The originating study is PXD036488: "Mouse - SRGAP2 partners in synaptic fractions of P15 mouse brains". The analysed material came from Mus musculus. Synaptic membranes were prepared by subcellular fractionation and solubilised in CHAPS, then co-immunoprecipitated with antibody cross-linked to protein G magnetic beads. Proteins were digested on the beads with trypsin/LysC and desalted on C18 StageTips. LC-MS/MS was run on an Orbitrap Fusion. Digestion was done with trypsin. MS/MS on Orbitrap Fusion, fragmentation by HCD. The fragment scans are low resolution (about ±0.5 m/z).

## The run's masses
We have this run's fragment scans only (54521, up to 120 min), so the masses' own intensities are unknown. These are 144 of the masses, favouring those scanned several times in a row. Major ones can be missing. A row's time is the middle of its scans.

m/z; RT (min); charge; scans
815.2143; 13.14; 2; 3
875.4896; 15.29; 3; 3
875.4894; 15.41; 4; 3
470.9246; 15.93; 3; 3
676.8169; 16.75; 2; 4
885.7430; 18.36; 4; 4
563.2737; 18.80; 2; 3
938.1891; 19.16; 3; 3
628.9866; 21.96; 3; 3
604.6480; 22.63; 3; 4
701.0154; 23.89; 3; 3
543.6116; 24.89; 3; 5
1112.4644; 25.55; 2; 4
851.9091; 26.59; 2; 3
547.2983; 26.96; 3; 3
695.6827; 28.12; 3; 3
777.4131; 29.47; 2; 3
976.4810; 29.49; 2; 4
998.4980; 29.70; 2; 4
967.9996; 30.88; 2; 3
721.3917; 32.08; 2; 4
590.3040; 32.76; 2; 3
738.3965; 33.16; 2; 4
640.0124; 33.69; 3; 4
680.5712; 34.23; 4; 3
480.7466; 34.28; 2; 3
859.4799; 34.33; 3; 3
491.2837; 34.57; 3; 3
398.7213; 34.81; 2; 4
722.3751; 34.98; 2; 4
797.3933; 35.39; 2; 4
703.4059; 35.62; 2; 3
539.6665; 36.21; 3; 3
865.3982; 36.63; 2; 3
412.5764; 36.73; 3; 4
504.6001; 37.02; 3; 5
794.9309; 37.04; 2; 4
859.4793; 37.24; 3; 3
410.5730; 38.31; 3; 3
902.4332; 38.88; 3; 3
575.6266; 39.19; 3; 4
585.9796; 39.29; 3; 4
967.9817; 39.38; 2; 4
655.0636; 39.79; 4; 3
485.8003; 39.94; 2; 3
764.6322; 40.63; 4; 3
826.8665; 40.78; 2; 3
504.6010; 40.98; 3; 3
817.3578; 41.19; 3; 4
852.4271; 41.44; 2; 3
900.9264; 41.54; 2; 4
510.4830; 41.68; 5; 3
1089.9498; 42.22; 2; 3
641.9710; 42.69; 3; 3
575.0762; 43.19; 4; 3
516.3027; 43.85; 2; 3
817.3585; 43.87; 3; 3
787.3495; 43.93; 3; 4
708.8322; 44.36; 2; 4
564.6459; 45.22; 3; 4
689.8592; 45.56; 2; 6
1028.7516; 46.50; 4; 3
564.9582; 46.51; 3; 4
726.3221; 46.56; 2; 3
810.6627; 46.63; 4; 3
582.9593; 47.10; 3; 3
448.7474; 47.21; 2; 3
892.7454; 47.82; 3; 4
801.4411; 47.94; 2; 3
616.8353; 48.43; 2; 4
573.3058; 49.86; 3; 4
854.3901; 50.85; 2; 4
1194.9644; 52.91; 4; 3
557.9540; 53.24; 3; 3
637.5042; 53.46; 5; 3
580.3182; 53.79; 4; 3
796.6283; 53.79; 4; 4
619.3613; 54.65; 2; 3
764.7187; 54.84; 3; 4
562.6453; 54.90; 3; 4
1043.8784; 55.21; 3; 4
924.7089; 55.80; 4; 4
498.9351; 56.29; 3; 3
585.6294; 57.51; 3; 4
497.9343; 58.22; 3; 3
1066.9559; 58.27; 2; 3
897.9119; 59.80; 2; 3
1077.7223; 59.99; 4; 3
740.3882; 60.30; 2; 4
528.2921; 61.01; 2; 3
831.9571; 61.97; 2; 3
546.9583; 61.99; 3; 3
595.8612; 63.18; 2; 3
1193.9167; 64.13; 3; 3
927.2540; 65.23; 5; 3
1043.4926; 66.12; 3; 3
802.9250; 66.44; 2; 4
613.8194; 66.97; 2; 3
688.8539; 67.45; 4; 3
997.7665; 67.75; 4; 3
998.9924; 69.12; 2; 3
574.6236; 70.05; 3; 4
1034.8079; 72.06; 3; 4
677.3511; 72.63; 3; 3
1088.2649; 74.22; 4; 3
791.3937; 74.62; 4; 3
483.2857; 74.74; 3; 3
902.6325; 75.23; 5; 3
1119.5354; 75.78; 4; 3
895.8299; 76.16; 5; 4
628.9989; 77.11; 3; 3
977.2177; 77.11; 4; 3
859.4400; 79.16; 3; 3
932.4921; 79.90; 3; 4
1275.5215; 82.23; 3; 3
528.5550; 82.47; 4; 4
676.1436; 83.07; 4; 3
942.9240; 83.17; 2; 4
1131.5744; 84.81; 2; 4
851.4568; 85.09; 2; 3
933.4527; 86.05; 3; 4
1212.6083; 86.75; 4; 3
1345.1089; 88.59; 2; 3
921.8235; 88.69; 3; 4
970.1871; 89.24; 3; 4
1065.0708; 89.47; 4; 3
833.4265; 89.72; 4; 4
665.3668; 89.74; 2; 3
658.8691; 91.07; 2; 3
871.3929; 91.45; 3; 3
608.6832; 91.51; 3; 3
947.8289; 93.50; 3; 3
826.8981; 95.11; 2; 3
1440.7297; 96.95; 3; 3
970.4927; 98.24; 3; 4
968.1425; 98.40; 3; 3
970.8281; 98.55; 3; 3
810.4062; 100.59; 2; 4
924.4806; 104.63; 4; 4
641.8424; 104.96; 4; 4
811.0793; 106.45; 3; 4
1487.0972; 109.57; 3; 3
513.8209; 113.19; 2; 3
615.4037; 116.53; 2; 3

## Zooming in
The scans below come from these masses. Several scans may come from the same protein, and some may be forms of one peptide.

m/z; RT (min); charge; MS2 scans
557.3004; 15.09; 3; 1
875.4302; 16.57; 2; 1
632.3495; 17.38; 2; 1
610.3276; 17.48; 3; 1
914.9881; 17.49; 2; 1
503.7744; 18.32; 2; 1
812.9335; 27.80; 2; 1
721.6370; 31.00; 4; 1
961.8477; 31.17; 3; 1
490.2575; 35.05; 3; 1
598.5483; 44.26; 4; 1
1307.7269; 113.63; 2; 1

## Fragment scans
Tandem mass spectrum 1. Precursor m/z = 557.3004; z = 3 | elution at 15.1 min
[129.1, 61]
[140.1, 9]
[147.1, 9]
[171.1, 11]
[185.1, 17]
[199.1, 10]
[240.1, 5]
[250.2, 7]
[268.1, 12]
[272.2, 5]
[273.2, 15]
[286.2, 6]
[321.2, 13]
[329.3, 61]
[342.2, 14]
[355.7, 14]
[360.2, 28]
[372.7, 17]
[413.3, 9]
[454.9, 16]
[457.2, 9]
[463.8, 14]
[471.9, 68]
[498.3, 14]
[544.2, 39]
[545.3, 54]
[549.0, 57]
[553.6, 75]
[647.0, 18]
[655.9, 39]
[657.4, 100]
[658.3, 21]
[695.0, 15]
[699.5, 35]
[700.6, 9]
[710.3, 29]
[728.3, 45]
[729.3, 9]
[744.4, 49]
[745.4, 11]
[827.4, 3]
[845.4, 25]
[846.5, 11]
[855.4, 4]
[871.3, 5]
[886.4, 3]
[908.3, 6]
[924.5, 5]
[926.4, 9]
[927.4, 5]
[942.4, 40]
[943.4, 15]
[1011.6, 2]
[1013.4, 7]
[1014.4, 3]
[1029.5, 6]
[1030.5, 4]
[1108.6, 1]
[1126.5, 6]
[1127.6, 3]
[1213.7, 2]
Leading candidate: SGKSPSPSPTSPGSLRK
Probability: 99%
Peaks accounted for:
m/z 129.1: y1-H2O
m/z 147.1: y1
m/z 273.2: b3
m/z 286.2: y2-NH3
m/z 321.2: b7++
m/z 329.3: y6++
m/z 342.2: b4-H2O
m/z 355.7: b8-H2O++
m/z 360.2: b4
m/z 372.7: y7++
m/z 413.3: b9++
m/z 454.9: b10-H2O++
m/z 457.2: b5
m/z 463.8: b10++
m/z 471.9: y9++
m/z 498.3: b11-H2O++
m/z 544.2: b6
m/z 647.0: y13-H2O++
m/z 655.9: y13++
m/z 657.4: y6
m/z 658.3: y6 M+1
m/z 699.5: y14++
m/z 710.3: b8-H2O
m/z 728.3: b8
m/z 729.3: b8 M+1
m/z 744.4: y7
m/z 745.4: y7 M+1
m/z 827.4: y8-H2O
m/z 845.4: y8
m/z 846.5: y8 M+1
m/z 908.3: b10-H2O
m/z 924.5: y9-H2O
m/z 926.4: b10
m/z 927.4: b10 M+1
m/z 942.4: y9
m/z 943.4: y9 M+1
m/z 1011.6: y10-H2O
m/z 1013.4: b11
m/z 1014.4: b11 M+1
m/z 1029.5: y10
m/z 1030.5: y10 M+1
m/z 1108.6: y11-H2O
m/z 1126.5: y11
m/z 1127.6: y11 M+1
m/z 1213.7: y12

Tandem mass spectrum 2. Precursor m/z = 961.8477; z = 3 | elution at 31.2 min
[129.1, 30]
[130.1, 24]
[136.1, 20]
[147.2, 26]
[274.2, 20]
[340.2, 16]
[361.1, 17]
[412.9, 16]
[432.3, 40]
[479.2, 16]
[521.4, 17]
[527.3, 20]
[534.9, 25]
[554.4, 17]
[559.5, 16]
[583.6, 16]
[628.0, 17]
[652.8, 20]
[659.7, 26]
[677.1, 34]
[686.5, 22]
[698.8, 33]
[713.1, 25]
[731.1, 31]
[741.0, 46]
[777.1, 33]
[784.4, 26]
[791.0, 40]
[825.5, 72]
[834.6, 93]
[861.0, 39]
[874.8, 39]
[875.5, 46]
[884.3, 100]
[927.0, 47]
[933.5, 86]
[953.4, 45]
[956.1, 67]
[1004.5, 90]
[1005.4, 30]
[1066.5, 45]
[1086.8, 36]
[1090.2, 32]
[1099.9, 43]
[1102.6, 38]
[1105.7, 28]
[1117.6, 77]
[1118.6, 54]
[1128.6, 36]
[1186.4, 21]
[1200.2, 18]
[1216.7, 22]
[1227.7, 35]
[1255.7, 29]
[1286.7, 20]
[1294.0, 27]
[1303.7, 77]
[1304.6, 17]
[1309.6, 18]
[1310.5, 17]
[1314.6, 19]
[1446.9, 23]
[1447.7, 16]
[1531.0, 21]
Leading candidate: KHFNTGPKPSSTAAGVSVIATTALDKER
Probability: 99%
Peaks accounted for:
m/z 274.2: y4++
m/z 432.3: y3
m/z 527.3: b4
m/z 534.9: y16+++
m/z 559.5: y10++
m/z 652.8: y12++ or y20-H2O+++
m/z 713.1: b14++
m/z 791.0: b16++
m/z 825.5: b17-H2O++
m/z 834.6: b17++
m/z 861.0: b26+++
m/z 884.3: b18++
m/z 933.5: y8
m/z 956.1: parent-H2O+++
m/z 1004.5: y9
m/z 1005.4: y9 M+1
m/z 1099.9: y22++
m/z 1117.6: y10
m/z 1118.6: y10 M+1
m/z 1128.6: y23++
m/z 1216.7: y11
m/z 1286.7: y12-NH3
m/z 1303.7: y12
m/z 1304.6: y12 M+1
m/z 1309.6: y26++

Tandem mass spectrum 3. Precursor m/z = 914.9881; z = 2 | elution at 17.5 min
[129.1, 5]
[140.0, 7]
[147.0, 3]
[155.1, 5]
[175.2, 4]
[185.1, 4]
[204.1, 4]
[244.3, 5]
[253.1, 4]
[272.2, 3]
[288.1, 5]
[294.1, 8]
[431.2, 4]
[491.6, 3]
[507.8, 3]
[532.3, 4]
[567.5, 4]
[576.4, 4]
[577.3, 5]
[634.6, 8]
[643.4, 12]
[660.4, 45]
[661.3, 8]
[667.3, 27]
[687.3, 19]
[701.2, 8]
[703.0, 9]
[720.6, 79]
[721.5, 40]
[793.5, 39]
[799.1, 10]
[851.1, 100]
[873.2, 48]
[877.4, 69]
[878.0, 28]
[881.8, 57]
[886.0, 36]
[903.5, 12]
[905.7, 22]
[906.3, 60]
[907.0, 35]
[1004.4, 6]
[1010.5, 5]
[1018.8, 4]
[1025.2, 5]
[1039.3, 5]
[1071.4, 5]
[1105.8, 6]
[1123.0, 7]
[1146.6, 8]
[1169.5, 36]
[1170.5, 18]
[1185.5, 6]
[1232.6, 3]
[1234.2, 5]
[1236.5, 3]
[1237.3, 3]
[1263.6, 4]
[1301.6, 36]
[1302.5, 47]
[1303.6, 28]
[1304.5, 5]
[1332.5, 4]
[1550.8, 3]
Leading candidate: GGPSEVRENKDFIRPK
Probability: 99%
Peaks accounted for:
m/z 129.1: y1-H2O
m/z 147.0: y1
m/z 244.3: y2
m/z 643.4: y5-NH3
m/z 660.4: y5
m/z 661.3: y5 M+1
m/z 701.2: y11++
m/z 793.5: b14++
m/z 903.5: y7
m/z 906.3: parent-H2O++
m/z 907.0: parent-NH3++
m/z 1146.6: y9
m/z 1169.5: b11
m/z 1170.5: b11 M+1
m/z 1302.5: y10
m/z 1303.6: y10 M+1

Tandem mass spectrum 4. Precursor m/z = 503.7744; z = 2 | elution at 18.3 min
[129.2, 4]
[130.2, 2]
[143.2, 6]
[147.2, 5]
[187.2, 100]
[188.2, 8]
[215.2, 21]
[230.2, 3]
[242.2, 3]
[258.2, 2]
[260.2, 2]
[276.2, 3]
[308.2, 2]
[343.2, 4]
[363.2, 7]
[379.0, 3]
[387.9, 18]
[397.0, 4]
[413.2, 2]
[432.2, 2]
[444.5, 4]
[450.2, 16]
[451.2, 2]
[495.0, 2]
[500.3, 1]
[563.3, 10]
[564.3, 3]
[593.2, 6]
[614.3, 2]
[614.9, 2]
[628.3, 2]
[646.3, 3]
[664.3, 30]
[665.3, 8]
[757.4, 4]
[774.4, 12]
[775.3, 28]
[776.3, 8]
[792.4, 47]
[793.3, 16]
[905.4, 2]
Leading candidate: TLQTLSSEK
Probability: 99%
Peaks accounted for:
m/z 129.2: y1-H2O
m/z 147.2: y1
m/z 187.2: a2
m/z 215.2: b2
m/z 276.2: y2
m/z 343.2: b3
m/z 363.2: y3
m/z 387.9: y7-H2O++
m/z 397.0: y7++
m/z 432.2: y4-H2O
m/z 450.2: y4
m/z 451.2: y4 M+1
m/z 495.0: parent-H2O++
m/z 563.3: y5
m/z 564.3: y5 M+1
m/z 646.3: y6-H2O
m/z 664.3: y6
m/z 665.3: y6 M+1
m/z 774.4: y7-H2O
m/z 775.3: y7-NH3
m/z 776.3: y7-NH3 M+1
m/z 792.4: y7
m/z 793.3: y7 M+1
m/z 905.4: y8

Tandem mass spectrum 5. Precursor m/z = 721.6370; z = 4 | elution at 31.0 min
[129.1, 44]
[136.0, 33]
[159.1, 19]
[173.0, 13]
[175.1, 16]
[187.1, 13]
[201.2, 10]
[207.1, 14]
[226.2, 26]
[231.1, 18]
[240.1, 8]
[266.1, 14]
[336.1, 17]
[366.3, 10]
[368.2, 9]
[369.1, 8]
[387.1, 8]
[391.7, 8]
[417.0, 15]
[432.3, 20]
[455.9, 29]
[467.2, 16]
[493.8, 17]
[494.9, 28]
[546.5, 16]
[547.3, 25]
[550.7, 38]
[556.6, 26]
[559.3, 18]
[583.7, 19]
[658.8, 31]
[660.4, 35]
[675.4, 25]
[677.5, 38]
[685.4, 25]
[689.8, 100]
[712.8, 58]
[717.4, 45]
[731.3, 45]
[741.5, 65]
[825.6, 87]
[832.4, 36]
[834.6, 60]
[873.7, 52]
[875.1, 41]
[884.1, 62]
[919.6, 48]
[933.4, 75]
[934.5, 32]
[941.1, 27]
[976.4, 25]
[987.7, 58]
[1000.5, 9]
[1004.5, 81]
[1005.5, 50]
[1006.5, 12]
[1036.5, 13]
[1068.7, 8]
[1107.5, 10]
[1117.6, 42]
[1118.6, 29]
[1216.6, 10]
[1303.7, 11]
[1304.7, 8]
The same neutral mass as scan 2, at another charge and at about the same time. Shared peaks include scan 2's b18++, y3, y8, y9, y10, y10++, y11 and y12.
Leading candidate: KHFNTGPKPSSTAAGVSVIATTALDKER
Probability: 99%
Peaks accounted for:
m/z 175.1: y1
m/z 207.1: b3++
m/z 266.1: b2
m/z 366.3: y6++
m/z 391.7: b7++
m/z 432.3: y3
m/z 455.9: b8++
m/z 467.2: y8++
m/z 547.3: y4
m/z 556.6: b17+++
m/z 559.3: y10++
m/z 658.8: y20+++
m/z 660.4: y5
m/z 677.5: b13++
m/z 685.4: b6
m/z 712.8: b14++
m/z 717.4: parent-H2O++++
m/z 731.3: y6
m/z 741.5: b15++
m/z 825.6: b17-H2O++
m/z 832.4: y7
m/z 834.6: b17++
m/z 873.7: y26+++
m/z 875.1: b18-H2O++
m/z 884.1: b18++
m/z 933.4: y8
m/z 934.5: y8 M+1
m/z 976.4: b20++
m/z 987.7: y20++
m/z 1004.5: y9
m/z 1005.5: y9 M+1
m/z 1117.6: y10
m/z 1118.6: y10 M+1
m/z 1216.6: y11
m/z 1303.7: y12
m/z 1304.7: y12 M+1

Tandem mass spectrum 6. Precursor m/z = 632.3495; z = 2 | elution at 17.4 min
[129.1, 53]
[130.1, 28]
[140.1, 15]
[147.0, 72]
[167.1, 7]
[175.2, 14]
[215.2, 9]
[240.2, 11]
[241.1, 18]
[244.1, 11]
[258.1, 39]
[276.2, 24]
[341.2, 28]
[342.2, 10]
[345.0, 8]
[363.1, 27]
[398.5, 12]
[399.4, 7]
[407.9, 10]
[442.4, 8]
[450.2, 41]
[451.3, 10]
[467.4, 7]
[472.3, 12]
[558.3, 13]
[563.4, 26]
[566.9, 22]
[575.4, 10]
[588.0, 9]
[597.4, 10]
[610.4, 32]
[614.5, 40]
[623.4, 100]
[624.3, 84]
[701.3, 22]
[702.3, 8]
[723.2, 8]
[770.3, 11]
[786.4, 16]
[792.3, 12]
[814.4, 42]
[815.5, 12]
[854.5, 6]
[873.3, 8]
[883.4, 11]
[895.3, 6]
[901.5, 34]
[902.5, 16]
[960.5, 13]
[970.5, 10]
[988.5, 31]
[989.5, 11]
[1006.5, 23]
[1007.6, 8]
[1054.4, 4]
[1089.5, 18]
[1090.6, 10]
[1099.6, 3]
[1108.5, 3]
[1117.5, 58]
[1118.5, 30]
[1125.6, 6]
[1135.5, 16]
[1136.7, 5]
Relative to scan 4, the neutral mass is about 257.15 Da heavier. Shared peaks include scan 4's y1, y2, y3, y4, y5 and y7. Moved by the same mass: that scan's b2 to 472.3 (b4 here).
Leading candidate: TRTLQTLSSEK
Probability: 99%
Peaks accounted for:
m/z 129.1: y1-H2O
m/z 147.0: y1
m/z 240.2: b2-H2O
m/z 241.1: b2-NH3
m/z 258.1: b2
m/z 276.2: y2
m/z 341.2: b3-H2O
m/z 363.1: y3
m/z 407.9: b7++
m/z 450.2: y4
m/z 451.3: y4 M+1
m/z 472.3: b4
m/z 563.4: y5
m/z 623.4: parent-H2O++
m/z 701.3: b6
m/z 702.3: b6 M+1
m/z 786.4: a7
m/z 792.3: y7
m/z 814.4: b7
m/z 815.5: b7 M+1
m/z 883.4: b8-H2O
m/z 901.5: b8
m/z 902.5: b8 M+1
m/z 960.5: a9
m/z 970.5: b9-H2O
m/z 988.5: b9
m/z 989.5: b9 M+1
m/z 1006.5: y9
m/z 1007.6: y9 M+1
m/z 1089.5: a10
m/z 1099.6: b10-H2O
m/z 1117.5: b10
m/z 1118.5: b10 M+1

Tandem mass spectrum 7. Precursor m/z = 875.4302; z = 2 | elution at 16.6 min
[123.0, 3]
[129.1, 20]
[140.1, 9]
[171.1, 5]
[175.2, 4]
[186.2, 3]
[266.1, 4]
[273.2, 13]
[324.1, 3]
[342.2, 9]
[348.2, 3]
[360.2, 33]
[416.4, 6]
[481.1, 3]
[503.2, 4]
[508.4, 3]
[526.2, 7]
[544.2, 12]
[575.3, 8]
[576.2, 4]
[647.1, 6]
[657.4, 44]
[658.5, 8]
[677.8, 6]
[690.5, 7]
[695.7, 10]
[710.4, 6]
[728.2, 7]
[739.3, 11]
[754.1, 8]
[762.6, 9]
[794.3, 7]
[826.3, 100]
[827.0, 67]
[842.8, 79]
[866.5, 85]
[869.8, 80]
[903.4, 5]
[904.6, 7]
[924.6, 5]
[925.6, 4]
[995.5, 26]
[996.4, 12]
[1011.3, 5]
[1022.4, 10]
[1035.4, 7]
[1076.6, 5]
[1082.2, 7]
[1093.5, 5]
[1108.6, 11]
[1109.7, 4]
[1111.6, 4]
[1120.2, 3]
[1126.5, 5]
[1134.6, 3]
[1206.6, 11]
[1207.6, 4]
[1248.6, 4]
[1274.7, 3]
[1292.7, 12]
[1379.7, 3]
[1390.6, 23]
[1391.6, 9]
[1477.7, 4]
Against scan 1, this peptide measures about 79.97 Da heavier. Recurring here: that scan's b3, b4, b6, b8 and y6. Shifted by that mass, divided by the ion's charge: scan 1's b11 to 1093.5, y9 to 1022.4, y11 to 1206.6, y13++ to 695.7, y14++ to 739.3.
Leading candidate: SGKSPSPSPTS[+79.9663]PGSLRK
Probability: 95%
Peaks accounted for:
m/z 129.1: y1-H2O
m/z 273.2: b3
m/z 342.2: b4-H2O
m/z 360.2: b4
m/z 416.4: y3
m/z 503.2: y4
m/z 526.2: b6-H2O
m/z 544.2: b6
m/z 575.3: b13-H3PO4++
m/z 657.4: y6
m/z 658.5: y6 M+1
m/z 690.5: y14-H3PO4++
m/z 695.7: y13++
m/z 710.4: b8-H2O
m/z 728.2: b8
m/z 739.3: y14++
m/z 826.3: parent-H3PO4++
m/z 866.5: parent-H2O++
m/z 924.6: y9-H3PO4
m/z 995.5: b11-H3PO4
m/z 996.4: b11-H3PO4 M+1
m/z 1022.4: y9
m/z 1076.6: b11-NH3
m/z 1093.5: b11
m/z 1108.6: y11-H3PO4
m/z 1206.6: y11
m/z 1207.6: y11 M+1
m/z 1292.7: y13-H3PO4
m/z 1379.7: y14-H3PO4
m/z 1390.6: y13
m/z 1391.6: y13 M+1
m/z 1477.7: y14

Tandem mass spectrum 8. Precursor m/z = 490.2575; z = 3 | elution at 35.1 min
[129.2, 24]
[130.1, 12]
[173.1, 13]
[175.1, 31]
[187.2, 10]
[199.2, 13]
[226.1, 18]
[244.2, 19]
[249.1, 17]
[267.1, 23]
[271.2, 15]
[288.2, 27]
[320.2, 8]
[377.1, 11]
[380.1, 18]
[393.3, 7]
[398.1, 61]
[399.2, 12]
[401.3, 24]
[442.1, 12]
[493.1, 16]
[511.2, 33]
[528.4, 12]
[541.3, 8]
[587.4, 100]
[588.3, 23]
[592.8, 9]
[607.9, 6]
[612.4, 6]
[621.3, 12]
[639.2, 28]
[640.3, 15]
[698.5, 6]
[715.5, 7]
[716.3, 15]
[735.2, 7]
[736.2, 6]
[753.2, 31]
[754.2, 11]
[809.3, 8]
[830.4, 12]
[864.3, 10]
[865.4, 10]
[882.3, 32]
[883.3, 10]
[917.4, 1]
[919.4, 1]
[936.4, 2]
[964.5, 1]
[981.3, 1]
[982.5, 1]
Leading candidate: EHMIQNEVSILR
Probability: 99%
Peaks accounted for:
m/z 175.1: y1
m/z 249.1: b2-H2O
m/z 267.1: b2
m/z 271.2: y2-NH3
m/z 288.2: y2
m/z 320.2: b5++
m/z 377.1: b6++
m/z 380.1: b3-H2O
m/z 398.1: b3
m/z 399.2: b3 M+1
m/z 401.3: y3
m/z 442.1: b7++
m/z 493.1: b4-H2O
m/z 511.2: b4
m/z 587.4: y5
m/z 588.3: y5 M+1
m/z 592.8: y10-H2O++
m/z 621.3: b5-H2O
m/z 639.2: b5
m/z 640.3: b5 M+1
m/z 698.5: y6-H2O
m/z 716.3: y6
m/z 735.2: b6-H2O
m/z 753.2: b6
m/z 754.2: b6 M+1
m/z 830.4: y7
m/z 864.3: b7-H2O
m/z 865.4: b7-NH3
m/z 882.3: b7
m/z 883.3: b7 M+1

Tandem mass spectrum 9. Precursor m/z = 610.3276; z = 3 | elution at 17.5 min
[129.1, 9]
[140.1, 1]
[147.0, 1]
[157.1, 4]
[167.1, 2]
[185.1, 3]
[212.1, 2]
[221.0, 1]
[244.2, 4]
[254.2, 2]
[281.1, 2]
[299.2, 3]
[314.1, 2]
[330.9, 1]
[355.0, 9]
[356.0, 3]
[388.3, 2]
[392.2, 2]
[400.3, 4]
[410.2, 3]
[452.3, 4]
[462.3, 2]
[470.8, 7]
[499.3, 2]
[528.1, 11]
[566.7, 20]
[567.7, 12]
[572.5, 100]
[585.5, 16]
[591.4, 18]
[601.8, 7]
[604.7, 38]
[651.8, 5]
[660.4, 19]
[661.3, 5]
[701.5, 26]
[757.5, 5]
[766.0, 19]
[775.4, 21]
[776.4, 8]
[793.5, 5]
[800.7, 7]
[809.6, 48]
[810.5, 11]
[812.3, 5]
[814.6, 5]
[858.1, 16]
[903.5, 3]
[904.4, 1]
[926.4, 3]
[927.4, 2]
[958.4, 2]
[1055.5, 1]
The same neutral mass as scan 3, in a different charge state and at about the same time. The peaks in common include that scan's b14++, y2, y5, y7 and y11++.
Leading candidate: GGPSEVRENKDFIRPK
Probability: 99%
Peaks accounted for:
m/z 129.1: y1-H2O
m/z 212.1: b3
m/z 244.2: y2
m/z 281.1: b4-H2O
m/z 299.2: b4
m/z 388.3: y6++
m/z 400.3: y3
m/z 410.2: b5-H2O
m/z 452.3: y7++
m/z 528.1: b10++
m/z 566.7: y14-H2O+++ or y14-NH3+++
m/z 572.5: y14+++
m/z 585.5: b11++
m/z 591.4: y15+++
m/z 604.7: parent-H2O+++
m/z 651.8: y10++
m/z 660.4: y5
m/z 661.3: y5 M+1
m/z 701.5: y11++
m/z 766.0: y12++
m/z 775.4: y6
m/z 776.4: y6 M+1
m/z 793.5: b14++
m/z 809.6: y13++
m/z 812.3: b8
m/z 858.1: y14++
m/z 903.5: y7
m/z 904.4: y7 M+1
m/z 926.4: b9
m/z 927.4: b9 M+1

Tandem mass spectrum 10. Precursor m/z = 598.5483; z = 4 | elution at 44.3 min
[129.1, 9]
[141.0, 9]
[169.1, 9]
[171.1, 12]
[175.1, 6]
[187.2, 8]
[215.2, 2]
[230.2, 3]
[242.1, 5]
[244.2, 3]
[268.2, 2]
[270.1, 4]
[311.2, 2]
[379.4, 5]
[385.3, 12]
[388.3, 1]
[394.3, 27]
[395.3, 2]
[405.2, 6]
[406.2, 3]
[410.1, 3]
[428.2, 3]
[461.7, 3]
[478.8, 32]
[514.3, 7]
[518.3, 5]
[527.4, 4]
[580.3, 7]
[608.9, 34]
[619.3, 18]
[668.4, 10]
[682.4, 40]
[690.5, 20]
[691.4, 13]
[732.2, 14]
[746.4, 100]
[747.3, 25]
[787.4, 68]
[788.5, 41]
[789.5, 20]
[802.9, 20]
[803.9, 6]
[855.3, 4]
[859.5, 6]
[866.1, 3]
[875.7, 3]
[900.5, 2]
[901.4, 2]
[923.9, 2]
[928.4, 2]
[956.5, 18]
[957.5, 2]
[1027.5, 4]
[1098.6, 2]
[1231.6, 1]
Leading candidate: GWRREESEEGFQIPATITER
Probability: 99%
Peaks accounted for:
m/z 175.1: y1
m/z 244.2: b2
m/z 394.3: y7++
m/z 405.2: y3
m/z 518.3: y4
m/z 608.9: b10++
m/z 619.3: y5
m/z 668.4: b5-NH3
m/z 682.4: b11++
m/z 690.5: y6
m/z 787.4: y7
m/z 788.5: y7 M+1
m/z 802.9: b13++
m/z 900.5: y8

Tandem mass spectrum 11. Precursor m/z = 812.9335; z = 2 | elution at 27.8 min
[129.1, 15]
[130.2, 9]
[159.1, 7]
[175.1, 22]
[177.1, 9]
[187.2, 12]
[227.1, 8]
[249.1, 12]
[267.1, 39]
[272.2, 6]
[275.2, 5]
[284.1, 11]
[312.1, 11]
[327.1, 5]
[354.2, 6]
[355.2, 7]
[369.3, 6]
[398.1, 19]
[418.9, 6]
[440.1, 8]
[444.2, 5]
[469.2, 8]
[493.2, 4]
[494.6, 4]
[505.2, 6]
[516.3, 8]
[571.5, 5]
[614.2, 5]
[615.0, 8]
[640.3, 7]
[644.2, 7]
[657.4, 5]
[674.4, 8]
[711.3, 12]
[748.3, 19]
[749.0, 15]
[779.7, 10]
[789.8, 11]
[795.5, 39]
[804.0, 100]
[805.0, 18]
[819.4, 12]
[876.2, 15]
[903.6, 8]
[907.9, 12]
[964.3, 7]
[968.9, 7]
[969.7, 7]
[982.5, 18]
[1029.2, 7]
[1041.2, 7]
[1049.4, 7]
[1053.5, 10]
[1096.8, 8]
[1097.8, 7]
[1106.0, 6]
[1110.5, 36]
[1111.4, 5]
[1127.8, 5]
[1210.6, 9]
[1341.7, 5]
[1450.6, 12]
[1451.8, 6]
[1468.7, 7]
Against scan 8, the neutral mass is about 156.10 Da heavier. The peaks in common include that scan's b2, b3 and y1. Moved by the same mass: scan 8's y2 to 444.2 (y3 here).
Leading candidate: EHMIQNEVSILRR
Probability: 99%
Peaks accounted for:
m/z 175.1: y1
m/z 249.1: b2-H2O
m/z 267.1: b2
m/z 398.1: b3
m/z 444.2: y3
m/z 493.2: b4-H2O
m/z 644.2: y5
m/z 748.3: y12++
m/z 804.0: parent-H2O++
m/z 964.3: b8-NH3
m/z 969.7: y8-NH3
m/z 1210.6: y10-NH3
m/z 1341.7: y11-NH3
m/z 1450.6: b12
m/z 1451.8: b12 M+1

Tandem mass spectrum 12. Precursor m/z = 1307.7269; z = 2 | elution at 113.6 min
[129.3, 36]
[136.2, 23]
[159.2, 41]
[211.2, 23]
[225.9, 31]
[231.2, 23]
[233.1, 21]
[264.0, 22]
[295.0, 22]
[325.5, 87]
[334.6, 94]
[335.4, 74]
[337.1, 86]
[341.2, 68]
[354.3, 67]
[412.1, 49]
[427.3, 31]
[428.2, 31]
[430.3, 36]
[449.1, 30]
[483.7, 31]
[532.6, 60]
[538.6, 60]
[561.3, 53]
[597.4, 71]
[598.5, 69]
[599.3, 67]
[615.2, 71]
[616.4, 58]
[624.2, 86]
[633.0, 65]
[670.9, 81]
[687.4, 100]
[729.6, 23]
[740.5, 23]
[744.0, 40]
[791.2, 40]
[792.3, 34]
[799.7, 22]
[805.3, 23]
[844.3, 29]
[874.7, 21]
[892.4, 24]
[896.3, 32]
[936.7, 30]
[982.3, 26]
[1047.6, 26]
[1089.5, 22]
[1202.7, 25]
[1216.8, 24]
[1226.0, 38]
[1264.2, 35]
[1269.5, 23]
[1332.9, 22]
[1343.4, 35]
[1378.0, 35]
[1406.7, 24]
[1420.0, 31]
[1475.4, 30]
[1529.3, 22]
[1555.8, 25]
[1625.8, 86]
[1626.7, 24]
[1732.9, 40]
Leading candidate: none found

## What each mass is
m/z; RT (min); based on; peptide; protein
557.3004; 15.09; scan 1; SGKSPSPSPTSPGSLRK; Dclk1
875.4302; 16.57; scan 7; SGKSPSPSPTS[+79.9663]PGSLRK; Dclk1
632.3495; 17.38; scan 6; TRTLQTLSSEK; Dclk1
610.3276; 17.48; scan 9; GGPSEVRENKDFIRPK; Dclk1
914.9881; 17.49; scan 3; GGPSEVRENKDFIRPK; Dclk1
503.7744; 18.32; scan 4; TLQTLSSEK; Dclk1
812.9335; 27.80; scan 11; EHMIQNEVSILRR; Dclk1
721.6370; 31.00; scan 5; KHFNTGPKPSSTAAGVSVIATTALDKER; Dclk1
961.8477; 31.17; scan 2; KHFNTGPKPSSTAAGVSVIATTALDKER; Dclk1
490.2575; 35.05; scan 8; EHMIQNEVSILR; Dclk1
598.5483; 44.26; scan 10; GWRREESEEGFQIPATITER; Dclk1
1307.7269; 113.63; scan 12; unlabelled; -

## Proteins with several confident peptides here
- Scans 1, 2, 3, 4, 5, 6, 7, 8, 9, 10 and 11: 8 peptides of Serine/threonine-protein kinase DCLK1 (Dclk1, Q9JLM8). These scans cover residues 44-54, 171-186, 327-343, 386-405, 446-458 and 683-710 of its 756 residues.